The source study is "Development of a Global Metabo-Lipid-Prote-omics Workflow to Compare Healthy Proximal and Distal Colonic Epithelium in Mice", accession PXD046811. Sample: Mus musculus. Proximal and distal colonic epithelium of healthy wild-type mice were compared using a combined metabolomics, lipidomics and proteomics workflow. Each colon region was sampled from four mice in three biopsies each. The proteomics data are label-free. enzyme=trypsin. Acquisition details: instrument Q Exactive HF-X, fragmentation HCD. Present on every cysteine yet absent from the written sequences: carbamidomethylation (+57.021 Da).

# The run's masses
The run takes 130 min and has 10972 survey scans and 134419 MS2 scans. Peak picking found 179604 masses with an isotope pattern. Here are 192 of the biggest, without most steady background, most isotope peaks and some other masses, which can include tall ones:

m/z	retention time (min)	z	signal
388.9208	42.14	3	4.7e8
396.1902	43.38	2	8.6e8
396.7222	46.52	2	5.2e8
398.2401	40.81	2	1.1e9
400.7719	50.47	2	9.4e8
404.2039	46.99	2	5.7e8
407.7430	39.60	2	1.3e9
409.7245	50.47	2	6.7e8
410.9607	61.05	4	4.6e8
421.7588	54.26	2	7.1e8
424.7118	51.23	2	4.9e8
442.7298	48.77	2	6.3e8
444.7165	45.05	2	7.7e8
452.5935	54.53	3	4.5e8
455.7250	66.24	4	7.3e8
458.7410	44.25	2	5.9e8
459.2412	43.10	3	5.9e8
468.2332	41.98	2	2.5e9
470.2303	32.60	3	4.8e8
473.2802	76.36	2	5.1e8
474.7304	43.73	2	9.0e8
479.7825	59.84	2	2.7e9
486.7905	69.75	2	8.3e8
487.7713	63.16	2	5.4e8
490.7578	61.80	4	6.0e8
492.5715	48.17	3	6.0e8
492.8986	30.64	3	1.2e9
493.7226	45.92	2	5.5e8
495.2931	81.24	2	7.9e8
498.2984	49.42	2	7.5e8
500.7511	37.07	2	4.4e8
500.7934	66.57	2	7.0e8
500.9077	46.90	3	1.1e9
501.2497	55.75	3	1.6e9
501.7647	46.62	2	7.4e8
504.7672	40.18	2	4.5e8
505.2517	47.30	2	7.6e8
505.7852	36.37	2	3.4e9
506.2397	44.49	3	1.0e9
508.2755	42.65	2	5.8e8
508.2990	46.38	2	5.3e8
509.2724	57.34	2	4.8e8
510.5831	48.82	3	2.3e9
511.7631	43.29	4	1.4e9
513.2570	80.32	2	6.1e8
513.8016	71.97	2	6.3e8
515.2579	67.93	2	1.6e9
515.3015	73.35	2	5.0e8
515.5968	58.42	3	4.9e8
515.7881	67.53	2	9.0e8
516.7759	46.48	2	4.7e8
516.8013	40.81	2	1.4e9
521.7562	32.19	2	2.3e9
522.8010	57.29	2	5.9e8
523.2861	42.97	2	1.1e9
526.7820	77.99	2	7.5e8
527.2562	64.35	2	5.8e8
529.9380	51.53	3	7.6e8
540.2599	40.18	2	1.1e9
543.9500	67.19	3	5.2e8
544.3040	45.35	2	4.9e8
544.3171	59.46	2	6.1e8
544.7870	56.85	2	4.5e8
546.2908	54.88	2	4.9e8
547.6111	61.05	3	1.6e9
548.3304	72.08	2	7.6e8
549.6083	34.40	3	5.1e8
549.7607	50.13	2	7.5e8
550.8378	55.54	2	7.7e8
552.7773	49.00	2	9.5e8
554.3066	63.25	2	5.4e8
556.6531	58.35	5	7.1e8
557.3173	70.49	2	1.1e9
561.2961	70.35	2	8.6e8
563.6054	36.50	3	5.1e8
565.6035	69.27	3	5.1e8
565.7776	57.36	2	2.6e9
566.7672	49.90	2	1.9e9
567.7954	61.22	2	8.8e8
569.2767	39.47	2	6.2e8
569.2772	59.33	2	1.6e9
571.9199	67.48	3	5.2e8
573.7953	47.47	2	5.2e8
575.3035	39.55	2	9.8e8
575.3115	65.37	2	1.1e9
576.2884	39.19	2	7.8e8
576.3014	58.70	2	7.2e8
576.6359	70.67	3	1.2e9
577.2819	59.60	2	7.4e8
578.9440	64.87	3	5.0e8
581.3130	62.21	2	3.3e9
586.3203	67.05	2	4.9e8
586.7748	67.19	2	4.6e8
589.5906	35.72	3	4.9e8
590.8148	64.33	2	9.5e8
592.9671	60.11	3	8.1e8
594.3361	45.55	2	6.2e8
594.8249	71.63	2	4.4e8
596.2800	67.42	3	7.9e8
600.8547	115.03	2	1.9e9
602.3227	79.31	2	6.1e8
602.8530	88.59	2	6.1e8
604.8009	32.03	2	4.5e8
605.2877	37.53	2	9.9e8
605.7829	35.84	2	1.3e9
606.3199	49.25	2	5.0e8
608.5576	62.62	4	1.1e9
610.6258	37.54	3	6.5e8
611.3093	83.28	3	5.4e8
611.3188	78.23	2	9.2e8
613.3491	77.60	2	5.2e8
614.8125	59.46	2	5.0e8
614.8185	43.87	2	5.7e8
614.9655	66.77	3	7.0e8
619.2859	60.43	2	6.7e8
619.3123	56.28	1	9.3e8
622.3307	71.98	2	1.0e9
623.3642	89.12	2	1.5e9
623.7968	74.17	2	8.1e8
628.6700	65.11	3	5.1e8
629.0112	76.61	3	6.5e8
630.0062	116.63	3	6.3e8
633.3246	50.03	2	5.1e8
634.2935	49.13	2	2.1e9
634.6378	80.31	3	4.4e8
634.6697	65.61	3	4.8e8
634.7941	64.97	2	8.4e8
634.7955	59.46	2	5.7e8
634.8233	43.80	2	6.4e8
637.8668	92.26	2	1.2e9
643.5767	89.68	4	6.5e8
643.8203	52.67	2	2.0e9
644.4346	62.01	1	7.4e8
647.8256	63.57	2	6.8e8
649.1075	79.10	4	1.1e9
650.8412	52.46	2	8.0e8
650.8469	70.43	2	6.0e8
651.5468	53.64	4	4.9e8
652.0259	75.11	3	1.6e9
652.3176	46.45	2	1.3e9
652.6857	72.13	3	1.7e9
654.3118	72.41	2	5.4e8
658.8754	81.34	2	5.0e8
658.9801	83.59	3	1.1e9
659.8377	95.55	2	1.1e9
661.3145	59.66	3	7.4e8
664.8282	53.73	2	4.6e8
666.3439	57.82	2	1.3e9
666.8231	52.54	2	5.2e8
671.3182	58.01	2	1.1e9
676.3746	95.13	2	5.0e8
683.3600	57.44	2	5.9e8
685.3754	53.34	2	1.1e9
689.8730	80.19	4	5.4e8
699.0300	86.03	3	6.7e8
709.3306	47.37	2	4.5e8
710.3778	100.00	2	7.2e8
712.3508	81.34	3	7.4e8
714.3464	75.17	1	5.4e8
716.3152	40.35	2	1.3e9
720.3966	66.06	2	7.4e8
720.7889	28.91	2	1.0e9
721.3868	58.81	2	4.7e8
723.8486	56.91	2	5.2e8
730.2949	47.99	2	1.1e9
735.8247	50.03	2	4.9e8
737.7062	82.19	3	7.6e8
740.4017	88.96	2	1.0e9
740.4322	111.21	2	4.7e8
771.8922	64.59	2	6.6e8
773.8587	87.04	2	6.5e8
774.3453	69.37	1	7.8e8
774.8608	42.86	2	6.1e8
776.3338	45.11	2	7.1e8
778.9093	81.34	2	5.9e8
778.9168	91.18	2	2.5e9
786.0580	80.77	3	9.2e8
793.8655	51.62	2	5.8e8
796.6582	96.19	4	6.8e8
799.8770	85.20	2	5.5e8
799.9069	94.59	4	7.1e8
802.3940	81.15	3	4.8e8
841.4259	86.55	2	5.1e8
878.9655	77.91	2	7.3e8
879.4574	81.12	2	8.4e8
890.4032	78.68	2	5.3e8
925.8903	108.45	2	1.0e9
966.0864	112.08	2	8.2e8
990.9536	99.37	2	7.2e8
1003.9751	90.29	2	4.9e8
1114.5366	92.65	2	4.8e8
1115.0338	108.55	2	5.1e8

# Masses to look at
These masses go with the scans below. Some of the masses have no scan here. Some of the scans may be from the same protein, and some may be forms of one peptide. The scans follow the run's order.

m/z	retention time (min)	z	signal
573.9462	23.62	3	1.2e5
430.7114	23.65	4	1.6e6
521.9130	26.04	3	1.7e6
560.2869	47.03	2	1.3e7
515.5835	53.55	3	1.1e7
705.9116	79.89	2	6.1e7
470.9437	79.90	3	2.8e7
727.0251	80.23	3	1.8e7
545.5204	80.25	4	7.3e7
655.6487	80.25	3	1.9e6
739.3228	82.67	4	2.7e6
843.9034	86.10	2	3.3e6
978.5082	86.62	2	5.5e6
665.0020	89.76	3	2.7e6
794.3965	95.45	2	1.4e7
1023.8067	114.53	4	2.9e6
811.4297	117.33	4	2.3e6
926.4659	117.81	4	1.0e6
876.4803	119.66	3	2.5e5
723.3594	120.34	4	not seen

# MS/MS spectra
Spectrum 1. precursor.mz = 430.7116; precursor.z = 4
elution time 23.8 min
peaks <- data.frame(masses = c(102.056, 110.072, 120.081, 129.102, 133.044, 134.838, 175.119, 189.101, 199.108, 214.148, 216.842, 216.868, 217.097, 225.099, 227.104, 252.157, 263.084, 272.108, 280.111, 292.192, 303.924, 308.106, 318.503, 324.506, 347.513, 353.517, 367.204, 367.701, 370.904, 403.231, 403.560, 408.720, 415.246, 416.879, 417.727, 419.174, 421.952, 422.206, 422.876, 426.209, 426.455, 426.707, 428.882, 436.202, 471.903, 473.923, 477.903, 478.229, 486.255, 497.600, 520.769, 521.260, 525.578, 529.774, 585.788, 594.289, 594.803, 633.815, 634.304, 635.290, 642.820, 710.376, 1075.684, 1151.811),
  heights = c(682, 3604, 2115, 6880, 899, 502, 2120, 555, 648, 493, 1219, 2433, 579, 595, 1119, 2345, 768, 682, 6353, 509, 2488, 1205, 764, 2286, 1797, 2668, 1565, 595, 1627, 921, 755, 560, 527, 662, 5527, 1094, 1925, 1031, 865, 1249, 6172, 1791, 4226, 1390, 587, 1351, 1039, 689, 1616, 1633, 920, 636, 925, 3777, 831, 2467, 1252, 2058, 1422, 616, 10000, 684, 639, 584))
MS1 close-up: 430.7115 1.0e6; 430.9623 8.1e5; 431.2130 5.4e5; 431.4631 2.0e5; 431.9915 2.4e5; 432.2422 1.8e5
Peak assignments: [(102.056, "imm. E"), (110.072, "imm. H"), (120.081, "imm. F"), (133.044, "imm. C(cam)"), (175.119, "y1"), (199.108, "int. PE-CO"), (225.099, "int. SH"), (227.104, "int. PE"), (252.157, "y4++"), (272.108, "b2-NH3"), (280.111, "int. CF-CO"), (308.106, "int. CF"), (324.506, "y8+++"), (353.517, "y9+++"), (367.204, "y6++"), (408.720, "y7-H2O++"), (415.246, "y3-NH3"), (417.727, "y7++"), (419.174, "b3-NH3"), (426.209, "parent-H2O++++"), (426.455, "parent-NH3++++"), (426.707, "parent-NH3++++ M+1"), (428.882, "y11+++"), (436.202, "b3"), (477.903, "y12+++"), (486.255, "y8++"), (520.769, "y9-H2O++"), (521.260, "y9-NH3++"), (529.774, "y9++"), (594.289, "y10++"), (633.815, "y11-H2O++"), (634.304, "y11-NH3++"), (642.820, "y11++")]
Interpretation: KCFPESHTTEATRR
Confidence in the match: very high, 99%
From: Bleomycin hydrolase (Blmh, Q8R016)

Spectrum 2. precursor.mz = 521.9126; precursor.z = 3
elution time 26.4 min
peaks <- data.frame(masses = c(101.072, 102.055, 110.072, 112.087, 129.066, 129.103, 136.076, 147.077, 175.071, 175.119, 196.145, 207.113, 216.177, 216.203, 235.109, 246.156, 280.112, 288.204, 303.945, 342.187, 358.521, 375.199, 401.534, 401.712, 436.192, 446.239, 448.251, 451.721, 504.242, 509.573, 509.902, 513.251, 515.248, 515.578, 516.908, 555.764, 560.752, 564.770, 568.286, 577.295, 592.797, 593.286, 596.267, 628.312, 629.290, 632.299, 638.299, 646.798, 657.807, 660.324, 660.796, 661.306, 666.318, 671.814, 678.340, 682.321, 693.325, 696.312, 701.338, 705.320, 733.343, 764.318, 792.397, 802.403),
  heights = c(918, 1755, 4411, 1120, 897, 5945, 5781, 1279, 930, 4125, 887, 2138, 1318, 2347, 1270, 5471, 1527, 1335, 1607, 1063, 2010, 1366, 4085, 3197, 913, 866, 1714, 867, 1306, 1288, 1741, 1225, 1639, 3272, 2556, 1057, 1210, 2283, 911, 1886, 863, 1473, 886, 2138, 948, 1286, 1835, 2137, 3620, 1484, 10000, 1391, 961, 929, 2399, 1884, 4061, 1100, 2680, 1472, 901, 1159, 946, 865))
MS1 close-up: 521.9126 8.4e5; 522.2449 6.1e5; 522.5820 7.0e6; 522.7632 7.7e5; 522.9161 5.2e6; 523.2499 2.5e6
Relative to scan 1, the neutral mass is about 156.10 Da lighter. Recurring here: scan 1's y1. Moved by the same mass, divided by the ion's charge: scan 1's y9++ to 451.721 (y8++ here), y11++ to 564.770 (y10++ here).
Peak assignments: [(102.055, "imm. E"), (110.072, "imm. H"), (112.087, "imm. R-NH3"), (175.119, "y1"), (451.721, "y8++"), (515.248, "b4-H2O"), (555.764, "y10-H2O++"), (564.770, "y10++"), (577.295, "y5"), (638.299, "y11++"), (678.340, "y6")]
Interpretation: KCFPESHTTEATR
Confidence in the match: very high, 98%
From: Bleomycin hydrolase (Blmh, Q8R016)

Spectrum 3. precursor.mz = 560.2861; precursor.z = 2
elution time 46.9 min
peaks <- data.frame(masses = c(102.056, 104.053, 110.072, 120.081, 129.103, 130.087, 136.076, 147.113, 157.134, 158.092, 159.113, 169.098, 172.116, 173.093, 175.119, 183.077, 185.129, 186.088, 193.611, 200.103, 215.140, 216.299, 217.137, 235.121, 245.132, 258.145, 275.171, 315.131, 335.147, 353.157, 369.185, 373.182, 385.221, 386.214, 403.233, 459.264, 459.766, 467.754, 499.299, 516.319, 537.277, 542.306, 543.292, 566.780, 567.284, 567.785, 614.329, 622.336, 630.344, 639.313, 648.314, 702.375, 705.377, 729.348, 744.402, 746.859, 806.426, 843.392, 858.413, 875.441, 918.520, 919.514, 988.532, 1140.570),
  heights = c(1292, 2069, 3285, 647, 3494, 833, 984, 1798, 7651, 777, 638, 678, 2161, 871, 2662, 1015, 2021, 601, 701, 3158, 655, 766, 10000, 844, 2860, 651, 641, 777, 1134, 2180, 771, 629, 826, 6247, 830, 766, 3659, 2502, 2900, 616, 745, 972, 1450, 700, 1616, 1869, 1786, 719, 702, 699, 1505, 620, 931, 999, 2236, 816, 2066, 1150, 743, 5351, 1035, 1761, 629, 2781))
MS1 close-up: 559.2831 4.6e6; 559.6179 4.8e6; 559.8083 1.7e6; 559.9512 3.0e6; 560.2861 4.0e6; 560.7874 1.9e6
Peak assignments: [(104.053, "imm. M"), (129.103, "y1-H2O"), (130.087, "y1-NH3"), (147.113, "y1"), (217.137, "a2"), (245.132, "b2"), (258.145, "y2-NH3"), (275.171, "y2"), (385.221, "y3-H2O"), (403.233, "y3"), (516.319, "y4"), (744.402, "y6"), (858.413, "y7-NH3"), (875.441, "y7"), (988.532, "y8")]
Interpretation: MIMNNIQQK
Confidence in the match: very high, 99%
From: SEC24 homolog D, COPII coat complex component (Sec24d, Q6NXL1)

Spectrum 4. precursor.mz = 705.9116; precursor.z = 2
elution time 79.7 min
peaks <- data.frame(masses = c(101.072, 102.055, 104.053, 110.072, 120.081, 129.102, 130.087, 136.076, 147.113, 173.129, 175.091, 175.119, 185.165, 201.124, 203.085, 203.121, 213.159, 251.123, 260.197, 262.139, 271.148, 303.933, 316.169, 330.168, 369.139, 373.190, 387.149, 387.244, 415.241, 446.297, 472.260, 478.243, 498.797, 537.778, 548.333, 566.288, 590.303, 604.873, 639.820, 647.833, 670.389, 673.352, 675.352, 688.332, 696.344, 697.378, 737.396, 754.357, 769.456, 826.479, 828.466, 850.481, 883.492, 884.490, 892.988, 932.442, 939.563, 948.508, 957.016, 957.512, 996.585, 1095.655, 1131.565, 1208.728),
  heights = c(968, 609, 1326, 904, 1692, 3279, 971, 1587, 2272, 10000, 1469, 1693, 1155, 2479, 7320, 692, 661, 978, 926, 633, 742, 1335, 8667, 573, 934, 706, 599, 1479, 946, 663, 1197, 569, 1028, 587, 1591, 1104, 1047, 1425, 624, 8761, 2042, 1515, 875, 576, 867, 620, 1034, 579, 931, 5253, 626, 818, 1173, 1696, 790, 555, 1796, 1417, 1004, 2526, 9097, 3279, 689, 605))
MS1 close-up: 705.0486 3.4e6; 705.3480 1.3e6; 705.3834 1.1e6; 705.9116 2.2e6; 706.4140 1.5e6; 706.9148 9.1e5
Peak assignments: [(104.053, "imm. M"), (110.072, "imm. H"), (129.102, "y1-H2O"), (130.087, "y1-NH3"), (147.113, "y1"), (175.091, "a2"), (185.165, "int. LV-CO"), (203.085, "b2"), (213.159, "int. LV"), (260.197, "y2"), (316.169, "b3"), (387.244, "a4"), (415.241, "b4"), (446.297, "y4"), (472.260, "b5"), (498.797, "y10++"), (548.333, "y11++"), (604.873, "y12++"), (670.389, "y6"), (769.456, "y7"), (826.479, "y8"), (828.466, "b9"), (939.563, "y9"), (996.585, "y10"), (1095.655, "y11"), (1208.728, "y12")]
Interpretation: MALVGLGVSHSVLK
Confidence in the match: very high, 99%
From: Cytochrome b-c1 complex subunit 2, mitochondrial (Uqcrc2, Q9DB77)

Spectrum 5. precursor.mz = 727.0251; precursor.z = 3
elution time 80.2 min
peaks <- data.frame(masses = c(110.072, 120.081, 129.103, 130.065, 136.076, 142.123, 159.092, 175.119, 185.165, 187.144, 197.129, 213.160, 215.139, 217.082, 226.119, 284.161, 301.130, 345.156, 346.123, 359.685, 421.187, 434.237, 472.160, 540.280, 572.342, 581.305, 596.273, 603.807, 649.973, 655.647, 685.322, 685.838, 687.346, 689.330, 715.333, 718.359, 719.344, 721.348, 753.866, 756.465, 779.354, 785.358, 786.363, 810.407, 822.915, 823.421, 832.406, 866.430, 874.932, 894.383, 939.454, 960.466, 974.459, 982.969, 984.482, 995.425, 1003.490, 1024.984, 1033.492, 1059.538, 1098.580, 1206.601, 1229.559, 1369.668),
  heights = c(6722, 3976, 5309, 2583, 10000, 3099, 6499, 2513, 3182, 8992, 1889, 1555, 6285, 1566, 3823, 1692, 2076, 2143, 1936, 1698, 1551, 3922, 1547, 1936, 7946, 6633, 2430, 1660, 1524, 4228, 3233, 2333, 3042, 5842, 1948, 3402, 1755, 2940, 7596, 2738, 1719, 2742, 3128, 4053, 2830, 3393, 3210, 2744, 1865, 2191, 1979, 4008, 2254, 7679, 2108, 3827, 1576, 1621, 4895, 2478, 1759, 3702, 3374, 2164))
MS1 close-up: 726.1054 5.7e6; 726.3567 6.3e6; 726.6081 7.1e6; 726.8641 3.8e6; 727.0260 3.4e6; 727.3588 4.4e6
Peak assignments: [(110.072, "imm. H"), (120.081, "imm. F"), (136.076, "imm. Y"), (175.119, "y1"), (187.144, "a2"), (197.129, "b2-H2O"), (215.139, "b2"), (217.082, "int. SE"), (284.161, "b3-H2O"), (301.130, "int. HY"), (346.123, "int. SEE"), (359.685, "y6++"), (434.237, "y4"), (581.305, "y5"), (603.807, "y10++"), (655.647, "y16+++"), (689.330, "y17+++"), (718.359, "y6"), (721.348, "parent-NH3+++"), (753.866, "y12++"), (810.407, "b7"), (832.406, "y7"), (874.932, "y14++"), (939.454, "y15++"), (960.466, "y8"), (974.459, "y16-NH3++"), (982.969, "y16++"), (1024.984, "y17-NH3++"), (1033.492, "y17++"), (1059.538, "y9"), (1206.601, "y10"), (1369.668, "y11")]
Interpretation: ITSEELHYFVQNHFTSAR
Confidence in the match: very high, 99%
From: Cytochrome b-c1 complex subunit 2, mitochondrial (Uqcrc2, Q9DB77)

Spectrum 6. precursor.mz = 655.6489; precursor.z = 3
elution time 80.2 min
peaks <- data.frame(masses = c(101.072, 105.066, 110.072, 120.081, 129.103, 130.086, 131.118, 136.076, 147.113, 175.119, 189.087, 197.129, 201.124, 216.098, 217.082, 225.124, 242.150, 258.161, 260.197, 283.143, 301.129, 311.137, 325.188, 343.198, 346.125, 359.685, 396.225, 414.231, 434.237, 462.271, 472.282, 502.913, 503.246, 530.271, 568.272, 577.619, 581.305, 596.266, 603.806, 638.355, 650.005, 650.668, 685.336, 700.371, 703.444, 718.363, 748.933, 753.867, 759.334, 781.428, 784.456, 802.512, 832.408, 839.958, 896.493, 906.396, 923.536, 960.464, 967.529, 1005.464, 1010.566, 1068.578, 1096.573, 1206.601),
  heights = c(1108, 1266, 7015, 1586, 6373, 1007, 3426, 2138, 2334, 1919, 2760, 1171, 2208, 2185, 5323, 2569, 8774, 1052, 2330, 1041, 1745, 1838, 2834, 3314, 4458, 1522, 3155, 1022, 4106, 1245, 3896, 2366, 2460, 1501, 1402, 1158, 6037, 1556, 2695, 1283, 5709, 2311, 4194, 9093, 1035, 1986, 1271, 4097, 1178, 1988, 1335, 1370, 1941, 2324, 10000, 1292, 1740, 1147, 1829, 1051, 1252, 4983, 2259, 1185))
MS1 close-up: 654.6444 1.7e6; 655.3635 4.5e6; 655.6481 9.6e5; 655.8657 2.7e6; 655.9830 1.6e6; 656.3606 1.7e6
Against scan 5, this peptide measures about 214.13 Da lighter. The peaks in common include that scan's y5, y6, y6++, y7, y8, y10, y10++ and y12++. Shifted by that mass: scan 5's b7 to 596.266 (b5 here).
Peak assignments: [(101.072, "imm. Q"), (110.072, "imm. H"), (120.081, "imm. F"), (136.076, "imm. Y"), (175.119, "y1"), (189.087, "a2"), (217.082, "b2"), (346.125, "b3"), (359.685, "y6++"), (434.237, "y4"), (530.271, "y9++"), (568.272, "a5"), (581.305, "y5"), (596.266, "b5"), (603.806, "y10++"), (685.336, "y11++"), (718.363, "y6"), (753.867, "y12++"), (759.334, "b6"), (832.408, "y7"), (906.396, "b7"), (960.464, "y8"), (1005.464, "b8"), (1206.601, "y10")]
Interpretation: SEELHYFVQNHFTSAR
Confidence in the match: very high, 99%
From: Cytochrome b-c1 complex subunit 2, mitochondrial (Uqcrc2, Q9DB77)

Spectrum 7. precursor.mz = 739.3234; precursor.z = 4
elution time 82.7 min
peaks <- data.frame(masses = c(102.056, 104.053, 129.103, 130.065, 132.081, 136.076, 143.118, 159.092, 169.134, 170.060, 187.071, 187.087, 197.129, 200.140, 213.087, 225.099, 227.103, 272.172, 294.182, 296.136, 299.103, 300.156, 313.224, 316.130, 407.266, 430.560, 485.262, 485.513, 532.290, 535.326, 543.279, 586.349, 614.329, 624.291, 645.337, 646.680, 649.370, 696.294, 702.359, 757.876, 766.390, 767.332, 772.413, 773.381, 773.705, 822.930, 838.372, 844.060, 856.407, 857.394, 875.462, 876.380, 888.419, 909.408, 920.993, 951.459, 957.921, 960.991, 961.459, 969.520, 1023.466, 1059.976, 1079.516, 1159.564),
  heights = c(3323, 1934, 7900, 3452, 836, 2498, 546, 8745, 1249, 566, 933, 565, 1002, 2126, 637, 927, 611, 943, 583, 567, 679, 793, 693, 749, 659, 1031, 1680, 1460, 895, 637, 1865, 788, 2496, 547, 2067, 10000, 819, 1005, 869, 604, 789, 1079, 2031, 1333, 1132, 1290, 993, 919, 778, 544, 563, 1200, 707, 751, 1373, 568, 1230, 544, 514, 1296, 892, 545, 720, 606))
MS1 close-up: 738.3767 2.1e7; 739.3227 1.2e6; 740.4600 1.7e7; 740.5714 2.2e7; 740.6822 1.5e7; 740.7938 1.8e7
Peak assignments: [(102.056, "imm. E"), (104.053, "imm. M"), (136.076, "imm. Y"), (696.294, "y5"), (767.332, "y6"), (838.372, "y7"), (876.380, "b14++"), (909.408, "y8"), (957.921, "b15++")]
Interpretation: LDKELDDYREESEEYMAAADEYNR
Confidence in the match: high, 90%
From: Occludin (Ocln, Q61146)

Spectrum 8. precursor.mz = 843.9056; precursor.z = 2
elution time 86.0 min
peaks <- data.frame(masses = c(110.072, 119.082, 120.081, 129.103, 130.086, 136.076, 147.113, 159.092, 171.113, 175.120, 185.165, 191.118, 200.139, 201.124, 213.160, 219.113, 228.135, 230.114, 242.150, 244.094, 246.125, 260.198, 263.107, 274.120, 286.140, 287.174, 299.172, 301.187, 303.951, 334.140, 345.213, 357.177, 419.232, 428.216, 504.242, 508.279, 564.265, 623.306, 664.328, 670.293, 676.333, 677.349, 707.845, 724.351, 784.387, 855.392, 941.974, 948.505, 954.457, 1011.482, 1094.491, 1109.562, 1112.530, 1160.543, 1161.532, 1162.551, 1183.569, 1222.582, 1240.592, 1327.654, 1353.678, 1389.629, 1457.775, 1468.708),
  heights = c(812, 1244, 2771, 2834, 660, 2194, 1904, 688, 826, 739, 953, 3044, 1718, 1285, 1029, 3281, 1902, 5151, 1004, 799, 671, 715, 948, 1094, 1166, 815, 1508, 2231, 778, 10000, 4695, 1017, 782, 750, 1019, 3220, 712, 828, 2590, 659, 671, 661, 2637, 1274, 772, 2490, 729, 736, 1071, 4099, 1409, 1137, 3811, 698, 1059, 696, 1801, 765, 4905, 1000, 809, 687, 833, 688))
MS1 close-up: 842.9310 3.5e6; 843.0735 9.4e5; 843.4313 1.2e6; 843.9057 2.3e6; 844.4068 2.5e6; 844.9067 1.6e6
Peak assignments: [(120.081, "imm. F"), (129.103, "y1-H2O"), (130.086, "y1-NH3"), (136.076, "imm. Y"), (147.113, "y1"), (171.113, "int. LG"), (191.118, "a2"), (219.113, "b2"), (230.114, "int. GAT"), (242.150, "int. LGA"), (286.140, "int. DLG"), (334.140, "b3"), (345.213, "y3"), (357.177, "int. DLGA"), (504.242, "b5"), (508.279, "y4"), (623.306, "y5"), (676.333, "b7"), (677.349, "y13++"), (724.351, "y6"), (855.392, "y7"), (954.457, "y8"), (1011.482, "y9"), (1112.530, "y10"), (1161.532, "b12-H2O"), (1183.569, "y11"), (1222.582, "y12-H2O"), (1240.592, "y12"), (1353.678, "y13"), (1468.708, "y14")]
Interpretation: AFDLGATGVMTDYPTK
Confidence in the match: very high, 99%
From: Lysophospholipase D GDPD1 (Gdpd1, Q9CRY7)

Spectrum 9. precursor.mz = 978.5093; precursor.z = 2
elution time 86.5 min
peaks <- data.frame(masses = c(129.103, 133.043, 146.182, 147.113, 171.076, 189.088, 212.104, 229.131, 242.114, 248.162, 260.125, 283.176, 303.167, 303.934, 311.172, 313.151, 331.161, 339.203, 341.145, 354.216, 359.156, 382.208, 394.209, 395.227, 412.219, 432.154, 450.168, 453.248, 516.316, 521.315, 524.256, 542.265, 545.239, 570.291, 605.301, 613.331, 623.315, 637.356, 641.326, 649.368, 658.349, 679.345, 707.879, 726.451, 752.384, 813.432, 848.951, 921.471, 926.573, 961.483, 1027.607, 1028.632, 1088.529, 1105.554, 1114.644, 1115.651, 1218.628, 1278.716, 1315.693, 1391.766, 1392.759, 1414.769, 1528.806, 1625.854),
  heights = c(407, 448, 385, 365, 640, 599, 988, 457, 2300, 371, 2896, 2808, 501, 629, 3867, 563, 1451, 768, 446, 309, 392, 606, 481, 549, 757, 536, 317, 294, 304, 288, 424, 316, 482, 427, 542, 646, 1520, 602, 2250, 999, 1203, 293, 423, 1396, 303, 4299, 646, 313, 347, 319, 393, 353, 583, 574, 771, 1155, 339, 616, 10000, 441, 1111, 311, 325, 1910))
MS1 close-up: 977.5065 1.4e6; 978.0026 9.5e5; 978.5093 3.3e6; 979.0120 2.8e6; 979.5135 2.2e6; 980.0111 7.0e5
Peak assignments: [(129.103, "y1-H2O"), (147.113, "y1"), (171.076, "b2-H2O"), (189.088, "b2"), (212.104, "int. PGG"), (242.114, "b3-H2O"), (248.162, "y2"), (260.125, "b3"), (303.167, "a4"), (311.172, "int. PGGV"), (313.151, "b4-H2O"), (331.161, "b4"), (339.203, "int. PLQ"), (341.145, "int. PQD"), (395.227, "y3"), (613.331, "a8"), (623.315, "b8-H2O"), (637.356, "y5"), (641.326, "b8"), (658.349, "y11++"), (679.345, "int. PLQPQD"), (707.879, "y12++"), (752.384, "y6"), (813.432, "y15++"), (848.951, "y16++"), (1088.529, "y9-NH3"), (1105.554, "y9"), (1218.628, "y10"), (1315.693, "y11"), (1414.769, "y12"), (1528.806, "y14"), (1625.854, "y15")]
Interpretation: TSAAPGGVPLQPQDLEFTK
Confidence in the match: very high, 99%
From: Cytochrome b-c1 complex subunit 2, mitochondrial (Uqcrc2, Q9DB77)
Looks chimeric with: STCTINYSTSLPLAQGIK [z=2] - b4 450.168, y5 516.316, y7 726.451, y9 926.573, y11 1114.644

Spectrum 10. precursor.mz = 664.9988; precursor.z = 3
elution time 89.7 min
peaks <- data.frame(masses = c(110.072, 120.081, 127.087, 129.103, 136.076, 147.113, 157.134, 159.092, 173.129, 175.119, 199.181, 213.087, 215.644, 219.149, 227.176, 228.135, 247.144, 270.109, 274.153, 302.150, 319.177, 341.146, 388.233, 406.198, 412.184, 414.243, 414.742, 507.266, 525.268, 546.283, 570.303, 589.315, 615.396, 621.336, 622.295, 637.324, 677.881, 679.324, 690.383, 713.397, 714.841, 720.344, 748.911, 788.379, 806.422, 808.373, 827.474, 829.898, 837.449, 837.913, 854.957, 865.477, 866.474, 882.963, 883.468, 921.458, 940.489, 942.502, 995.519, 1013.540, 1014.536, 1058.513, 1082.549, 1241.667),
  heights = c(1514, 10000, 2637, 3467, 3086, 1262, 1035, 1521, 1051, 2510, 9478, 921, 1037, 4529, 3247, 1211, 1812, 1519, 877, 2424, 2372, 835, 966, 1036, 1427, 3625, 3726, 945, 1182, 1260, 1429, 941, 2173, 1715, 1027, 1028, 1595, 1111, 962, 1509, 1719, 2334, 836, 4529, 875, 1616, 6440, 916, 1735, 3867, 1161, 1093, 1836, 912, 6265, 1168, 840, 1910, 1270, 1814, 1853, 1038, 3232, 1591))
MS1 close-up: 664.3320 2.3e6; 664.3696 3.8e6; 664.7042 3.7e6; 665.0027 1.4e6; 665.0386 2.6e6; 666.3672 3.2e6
Peak assignments: [(136.076, "imm. Y"), (175.119, "y1"), (388.233, "y4"), (637.324, "b10++"), (720.344, "y7")]
Interpretation: YNKLYTVDYLSNMVGGR
Confidence in the match: low, 60%
From: Bleomycin hydrolase (Blmh, Q8R016), if the peptide is right
Looks chimeric with: LLGPDAAINLADPDGALAKR [z=3] - b2 227.176, y6 615.396, y8 827.474, b9 865.477, y9 942.502, y10 1013.540

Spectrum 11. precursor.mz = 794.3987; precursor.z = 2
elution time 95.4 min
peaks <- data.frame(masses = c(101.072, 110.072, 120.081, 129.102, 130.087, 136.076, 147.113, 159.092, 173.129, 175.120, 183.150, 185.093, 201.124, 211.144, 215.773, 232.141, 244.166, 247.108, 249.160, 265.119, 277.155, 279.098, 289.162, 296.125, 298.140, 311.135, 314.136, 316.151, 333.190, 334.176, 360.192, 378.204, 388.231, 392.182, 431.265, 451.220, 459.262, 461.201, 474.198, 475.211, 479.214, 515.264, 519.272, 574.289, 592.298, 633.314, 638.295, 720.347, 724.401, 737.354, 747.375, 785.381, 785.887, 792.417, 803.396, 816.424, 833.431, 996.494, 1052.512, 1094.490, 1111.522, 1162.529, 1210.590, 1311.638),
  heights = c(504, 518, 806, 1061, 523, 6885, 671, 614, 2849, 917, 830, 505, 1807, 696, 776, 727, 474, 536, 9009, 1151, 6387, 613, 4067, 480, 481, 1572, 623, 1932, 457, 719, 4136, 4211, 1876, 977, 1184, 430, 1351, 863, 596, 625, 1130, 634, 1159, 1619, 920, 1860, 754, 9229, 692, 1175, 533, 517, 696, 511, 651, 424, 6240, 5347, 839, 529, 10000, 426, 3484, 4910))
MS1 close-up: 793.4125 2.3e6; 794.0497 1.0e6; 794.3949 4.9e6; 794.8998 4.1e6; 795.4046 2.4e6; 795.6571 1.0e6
Peak assignments: [(136.076, "imm. Y"), (173.129, "int. TV-CO"), (175.120, "y1"), (201.124, "int. TV"), (232.141, "y2"), (247.108, "int. YT-H2O"), (249.160, "a2"), (265.119, "int. YT"), (277.155, "b2"), (279.098, "int. DY"), (289.162, "y3"), (298.140, "int. TVD-H2O"), (316.151, "int. TVD"), (360.192, "b3-H2O"), (378.204, "b3"), (388.231, "y4"), (392.182, "int. DYL"), (459.262, "b4-H2O"), (479.214, "int. YTVD"), (519.272, "y5"), (574.289, "b5-H2O"), (592.298, "b5"), (633.314, "y6"), (720.347, "y7"), (737.354, "b6-H2O"), (785.887, "parent-NH3++"), (833.431, "y8"), (996.494, "y9"), (1094.490, "y10-NH3"), (1111.522, "y10"), (1210.590, "y11"), (1311.638, "y12")]
Interpretation: LYTVDYLSNMVGGR
Confidence in the match: very high, 99%
From: Bleomycin hydrolase (Blmh, Q8R016)

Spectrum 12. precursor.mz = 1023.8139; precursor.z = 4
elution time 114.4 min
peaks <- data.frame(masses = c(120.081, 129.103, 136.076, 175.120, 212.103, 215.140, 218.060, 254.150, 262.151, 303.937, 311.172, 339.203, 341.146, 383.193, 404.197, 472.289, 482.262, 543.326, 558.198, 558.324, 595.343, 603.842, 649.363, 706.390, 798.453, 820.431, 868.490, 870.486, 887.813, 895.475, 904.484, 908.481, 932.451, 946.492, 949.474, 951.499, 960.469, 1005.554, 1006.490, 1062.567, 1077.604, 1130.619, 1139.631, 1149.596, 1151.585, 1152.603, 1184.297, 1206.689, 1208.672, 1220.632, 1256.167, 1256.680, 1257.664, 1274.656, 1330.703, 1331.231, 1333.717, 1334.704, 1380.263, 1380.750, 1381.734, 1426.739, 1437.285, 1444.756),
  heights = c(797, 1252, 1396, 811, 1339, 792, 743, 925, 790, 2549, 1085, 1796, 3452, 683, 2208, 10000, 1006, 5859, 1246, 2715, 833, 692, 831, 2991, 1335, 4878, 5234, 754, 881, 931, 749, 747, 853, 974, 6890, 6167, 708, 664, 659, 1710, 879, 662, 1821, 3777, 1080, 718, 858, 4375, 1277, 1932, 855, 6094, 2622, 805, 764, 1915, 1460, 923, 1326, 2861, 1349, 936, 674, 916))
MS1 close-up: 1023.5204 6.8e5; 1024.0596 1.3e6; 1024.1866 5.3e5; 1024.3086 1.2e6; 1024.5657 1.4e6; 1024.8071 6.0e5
Peak assignments: [(120.081, "imm. F"), (136.076, "imm. Y"), (175.120, "y1"), (212.103, "int. PGG"), (254.150, "int. GVP"), (262.151, "y2"), (311.172, "int. PGGV"), (339.203, "int. PLQ"), (341.146, "int. PQD"), (383.193, "int. LPN(deam)G"), (472.289, "y4"), (482.262, "int. PN(deam)GLV"), (543.326, "y5"), (558.324, "b6"), (595.343, "int. PN(deam)GLVI"), (603.842, "b13++"), (706.390, "y6"), (820.431, "y7"), (868.490, "b10"), (887.813, "y24+++"), (932.451, "y8-NH3"), (949.474, "y8"), (1062.567, "y9"), (1130.619, "b22-H2O++"), (1139.631, "b22++"), (1149.596, "y10"), (1206.689, "b13"), (1220.632, "y11"), (1333.717, "y12"), (1380.263, "b27++")]
Interpretation: VKTSAAPGGVPLQPQDLEFTKLPN(deam)GLVIASLENYAPLSR
Confidence in the match: low, 60%
Could also be: VKTSAAPGGVPLQPQDLEFTKLPNGLVIASLENYAPLSR at M+1 [very low, 30%]
From: Cytochrome b-c1 complex subunit 2, mitochondrial (Uqcrc2, Q9DB77)

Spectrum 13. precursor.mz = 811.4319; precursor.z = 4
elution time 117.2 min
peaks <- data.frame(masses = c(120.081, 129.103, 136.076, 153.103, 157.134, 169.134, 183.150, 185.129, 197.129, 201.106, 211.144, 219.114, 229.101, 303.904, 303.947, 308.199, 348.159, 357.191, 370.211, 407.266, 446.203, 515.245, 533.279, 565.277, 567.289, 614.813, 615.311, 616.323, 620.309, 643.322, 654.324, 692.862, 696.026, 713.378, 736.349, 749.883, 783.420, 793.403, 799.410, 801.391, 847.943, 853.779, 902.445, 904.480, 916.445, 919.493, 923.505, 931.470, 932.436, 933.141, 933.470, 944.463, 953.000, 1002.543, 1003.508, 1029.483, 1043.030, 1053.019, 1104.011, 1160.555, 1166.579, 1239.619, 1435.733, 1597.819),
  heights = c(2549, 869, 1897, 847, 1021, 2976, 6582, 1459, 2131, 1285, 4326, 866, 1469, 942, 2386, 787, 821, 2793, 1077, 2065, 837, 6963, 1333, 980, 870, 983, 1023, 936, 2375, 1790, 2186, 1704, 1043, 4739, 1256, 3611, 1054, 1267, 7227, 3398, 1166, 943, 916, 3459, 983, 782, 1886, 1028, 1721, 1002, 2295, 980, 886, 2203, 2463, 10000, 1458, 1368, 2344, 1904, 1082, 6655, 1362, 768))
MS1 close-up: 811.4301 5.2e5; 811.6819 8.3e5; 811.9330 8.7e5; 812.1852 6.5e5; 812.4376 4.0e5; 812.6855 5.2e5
Peak assignments: [(120.081, "imm. F"), (136.076, "imm. Y"), (169.134, "int. VP-CO"), (183.150, "int. PI-CO"), (197.129, "int. VP"), (201.106, "int. PM-CO"), (211.144, "int. PI"), (229.101, "int. PM"), (308.199, "int. PIP"), (370.211, "int. VGVN"), (407.266, "int. VPIP"), (515.245, "y9++"), (533.279, "b15+++"), (565.277, "b10++"), (567.289, "y5"), (614.813, "b11++"), (615.311, "b11++ M+1"), (620.309, "y11++"), (643.322, "b12++"), (654.324, "y6"), (692.862, "b13++"), (749.883, "b14++"), (799.410, "b15++"), (801.391, "y7"), (847.943, "b16++"), (904.480, "b17++"), (932.436, "y8"), (944.463, "b8"), (953.000, "b18++"), (1002.543, "b19++"), (1029.483, "y9"), (1239.619, "y11"), (1435.733, "y13"), (1597.819, "b15")]
Interpretation: KYAHMVDVGQVGVNVPIPVPLPMFSFTGSR
Confidence in the match: very high, 99%
From: Methylmalonate-semialdehyde/malonate-semialdehyde dehydrogenase [acylating], mitochondrial (Aldh6a1, Q9EQ20)

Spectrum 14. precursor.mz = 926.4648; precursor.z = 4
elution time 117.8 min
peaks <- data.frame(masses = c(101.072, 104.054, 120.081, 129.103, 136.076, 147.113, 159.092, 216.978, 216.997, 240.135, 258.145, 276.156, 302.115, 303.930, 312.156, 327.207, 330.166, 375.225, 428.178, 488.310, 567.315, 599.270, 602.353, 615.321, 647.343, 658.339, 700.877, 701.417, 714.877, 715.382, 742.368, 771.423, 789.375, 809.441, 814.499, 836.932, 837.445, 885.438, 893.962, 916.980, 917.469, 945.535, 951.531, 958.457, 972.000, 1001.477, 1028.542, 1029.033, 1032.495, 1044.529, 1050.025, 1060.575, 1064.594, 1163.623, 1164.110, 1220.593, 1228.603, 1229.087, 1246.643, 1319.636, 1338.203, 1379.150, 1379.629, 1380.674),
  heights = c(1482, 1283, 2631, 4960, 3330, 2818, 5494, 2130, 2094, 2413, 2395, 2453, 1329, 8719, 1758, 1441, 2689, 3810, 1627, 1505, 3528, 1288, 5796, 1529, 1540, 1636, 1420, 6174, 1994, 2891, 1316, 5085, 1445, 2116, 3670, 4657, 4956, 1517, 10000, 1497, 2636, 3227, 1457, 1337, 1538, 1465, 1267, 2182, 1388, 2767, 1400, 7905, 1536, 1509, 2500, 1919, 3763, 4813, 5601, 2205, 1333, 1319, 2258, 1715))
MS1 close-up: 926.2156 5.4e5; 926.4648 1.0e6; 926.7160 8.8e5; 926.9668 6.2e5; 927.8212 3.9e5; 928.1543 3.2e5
Peak assignments: [(101.072, "imm. Q"), (104.054, "imm. M"), (129.103, "y1-H2O"), (136.076, "imm. Y"), (147.113, "y1"), (159.092, "imm. W"), (240.135, "b2-H2O"), (258.145, "b2"), (276.156, "y2"), (302.115, "int. WD"), (327.207, "a3"), (375.225, "y3"), (428.178, "int. PTND"), (488.310, "y4"), (599.270, "b5"), (602.353, "y5"), (615.321, "y10-NH3++"), (658.339, "b11++"), (701.417, "y6"), (714.877, "b12++"), (715.382, "b12++ M+1"), (771.423, "b13++"), (814.499, "y7"), (836.932, "b14++"), (885.438, "b15-NH3++"), (893.962, "b15++"), (945.535, "y8"), (958.457, "y17++"), (1050.025, "b18++"), (1060.575, "y9"), (1228.603, "b22++"), (1246.643, "y10"), (1379.150, "b24++"), (1380.674, "y24-NH3++")]
Interpretation: KEPEDGRLVQYLLMNPTNDGGQWDMLVNIVEK at M+1
Confidence in the match: very high, 98%
From: Bleomycin hydrolase (Blmh, Q8R016)

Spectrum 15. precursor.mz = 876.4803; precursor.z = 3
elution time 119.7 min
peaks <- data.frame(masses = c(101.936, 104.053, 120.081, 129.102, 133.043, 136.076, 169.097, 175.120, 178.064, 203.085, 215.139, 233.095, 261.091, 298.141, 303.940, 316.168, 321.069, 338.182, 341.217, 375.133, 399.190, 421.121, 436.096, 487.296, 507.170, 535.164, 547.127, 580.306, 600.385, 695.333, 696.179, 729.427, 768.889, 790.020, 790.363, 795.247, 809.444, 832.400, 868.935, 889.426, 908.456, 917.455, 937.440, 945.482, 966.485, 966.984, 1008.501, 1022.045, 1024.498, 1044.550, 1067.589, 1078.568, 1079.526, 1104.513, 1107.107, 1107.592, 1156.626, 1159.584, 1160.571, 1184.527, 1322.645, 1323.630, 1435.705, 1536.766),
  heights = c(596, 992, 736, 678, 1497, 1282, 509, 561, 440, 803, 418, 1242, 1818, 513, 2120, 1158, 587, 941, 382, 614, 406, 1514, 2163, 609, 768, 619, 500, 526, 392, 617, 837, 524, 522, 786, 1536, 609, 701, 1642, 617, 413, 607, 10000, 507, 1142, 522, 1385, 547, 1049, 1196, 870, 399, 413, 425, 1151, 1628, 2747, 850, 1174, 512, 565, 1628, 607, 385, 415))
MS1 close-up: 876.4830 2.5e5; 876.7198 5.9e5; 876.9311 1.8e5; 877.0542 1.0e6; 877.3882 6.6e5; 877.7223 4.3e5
Against scan 4, the neutral mass is about 1216.61 Da heavier. The peaks in common include scan 4's b2 and b3. Shifted by that mass, divided by the ion's charge: that scan's y10++ to 1107.107 (y20++ here), y11++ to 1156.626 (y21++ here).
Peak assignments: [(104.053, "imm. M"), (120.081, "imm. F"), (175.120, "y1"), (203.085, "b2"), (316.168, "b3"), (937.440, "y7"), (1008.501, "y8"), (1022.045, "y18++"), (1078.568, "y19++"), (1107.107, "y20++"), (1156.626, "y21++")]
Interpretation: MALVGLGVSHSVLKQVAEQFLNMR
Confidence in the match: high, 90%
From: Cytochrome b-c1 complex subunit 2, mitochondrial (Uqcrc2, Q9DB77)
Looks chimeric with: MECCDVPAETLYDVLHDIEYR [z=3] - b2 261.091, y2 338.182, b3 421.121, y4 580.306, y5 695.333, b5 696.179, b6 795.247, y6 832.400, y7 945.482, y8 1044.550, y10 1322.645, y12 1536.766

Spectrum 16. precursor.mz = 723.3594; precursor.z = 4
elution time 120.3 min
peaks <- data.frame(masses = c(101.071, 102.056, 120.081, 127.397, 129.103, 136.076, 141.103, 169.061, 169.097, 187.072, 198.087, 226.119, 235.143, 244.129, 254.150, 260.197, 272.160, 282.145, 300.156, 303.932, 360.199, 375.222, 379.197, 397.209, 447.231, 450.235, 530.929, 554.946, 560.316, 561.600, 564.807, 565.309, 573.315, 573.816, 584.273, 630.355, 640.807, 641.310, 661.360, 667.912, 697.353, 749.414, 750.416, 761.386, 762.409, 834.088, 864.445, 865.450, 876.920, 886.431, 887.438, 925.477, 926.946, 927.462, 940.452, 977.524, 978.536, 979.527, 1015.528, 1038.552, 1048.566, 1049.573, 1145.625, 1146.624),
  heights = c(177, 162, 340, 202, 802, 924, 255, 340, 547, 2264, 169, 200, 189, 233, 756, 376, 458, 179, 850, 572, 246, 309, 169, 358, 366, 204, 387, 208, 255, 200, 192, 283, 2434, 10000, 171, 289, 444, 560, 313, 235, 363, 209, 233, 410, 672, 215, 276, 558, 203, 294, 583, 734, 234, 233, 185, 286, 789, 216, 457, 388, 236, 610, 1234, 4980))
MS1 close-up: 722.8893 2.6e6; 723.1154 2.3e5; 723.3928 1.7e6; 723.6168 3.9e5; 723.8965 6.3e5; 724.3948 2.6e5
Peak assignments: [(101.071, "imm. Q"), (102.056, "imm. E"), (136.076, "imm. Y"), (360.199, "y3"), (447.231, "y4"), (560.316, "y5"), (584.273, "b11++"), (640.807, "b12++"), (641.310, "b12++ M+1"), (661.360, "y6"), (697.353, "b13++"), (761.386, "b14++"), (762.409, "y7"), (876.920, "b16++"), (925.477, "y8"), (1038.552, "y9")]
Interpretation: HDDKLSEDVGALIQCAVLYTTISGQR at M+1
Confidence in the match: moderate, 65%
Could also be: HDDKLSEDVGALIQ(deam)CAVLYTTISGQR [very low, 10%]
Either deamidation, or the instrument picked a heavier isotope.
From: SEC24 homolog D, COPII coat complex component (Sec24d, Q6NXL1), if the peptide is right

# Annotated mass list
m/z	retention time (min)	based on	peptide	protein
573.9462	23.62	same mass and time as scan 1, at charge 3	KCFPESHTTEATRR	Blmh
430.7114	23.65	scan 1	KCFPESHTTEATRR	Blmh
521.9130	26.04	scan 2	KCFPESHTTEATR	Blmh
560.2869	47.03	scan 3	MIMNNIQQK	Sec24d
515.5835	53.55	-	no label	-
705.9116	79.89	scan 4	MALVGLGVSHSVLK	Uqcrc2
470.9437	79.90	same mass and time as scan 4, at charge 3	MALVGLGVSHSVLK	Uqcrc2
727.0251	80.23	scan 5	ITSEELHYFVQNHFTSAR	Uqcrc2
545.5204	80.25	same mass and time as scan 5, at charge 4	ITSEELHYFVQNHFTSAR	Uqcrc2
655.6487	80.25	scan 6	SEELHYFVQNHFTSAR	Uqcrc2
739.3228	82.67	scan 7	LDKELDDYREESEEYMAAADEYNR	Ocln
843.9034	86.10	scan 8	AFDLGATGVMTDYPTK	Gdpd1
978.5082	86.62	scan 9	TSAAPGGVPLQPQDLEFTK	Uqcrc2
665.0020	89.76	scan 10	YNKLYTVDYLSNMVGGR (uncertain)	Blmh, if the peptide is right
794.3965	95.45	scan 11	LYTVDYLSNMVGGR	Blmh
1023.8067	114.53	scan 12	VKTSAAPGGVPLQPQDLEFTKLPN(deam)GLVIASLENYAPLSR (modification uncertain)	Uqcrc2
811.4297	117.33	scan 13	KYAHMVDVGQVGVNVPIPVPLPMFSFTGSR	Aldh6a1
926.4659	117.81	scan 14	KEPEDGRLVQYLLMNPTNDGGQWDMLVNIVEK at M+1	Blmh
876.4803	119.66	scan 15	MALVGLGVSHSVLKQVAEQFLNMR	Uqcrc2
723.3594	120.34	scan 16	HDDKLSEDVGALIQCAVLYTTISGQR at M+1 (uncertain)	Sec24d, if the peptide is right

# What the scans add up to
- Scans 1, 2, 11 and 14: 4 peptides of Bleomycin hydrolase (Blmh, Q8R016). These scans cover residues 125-156, 163-176 and 283-296 of its 455 residues. Scan 10 may belong here too.
- Scans 4, 5, 6, 9, 12 and 15: 6 peptides of Cytochrome b-c1 complex subunit 2, mitochondrial (Uqcrc2, Q9DB77). These scans cover residues 22-60 and 200-241 of its 453 residues.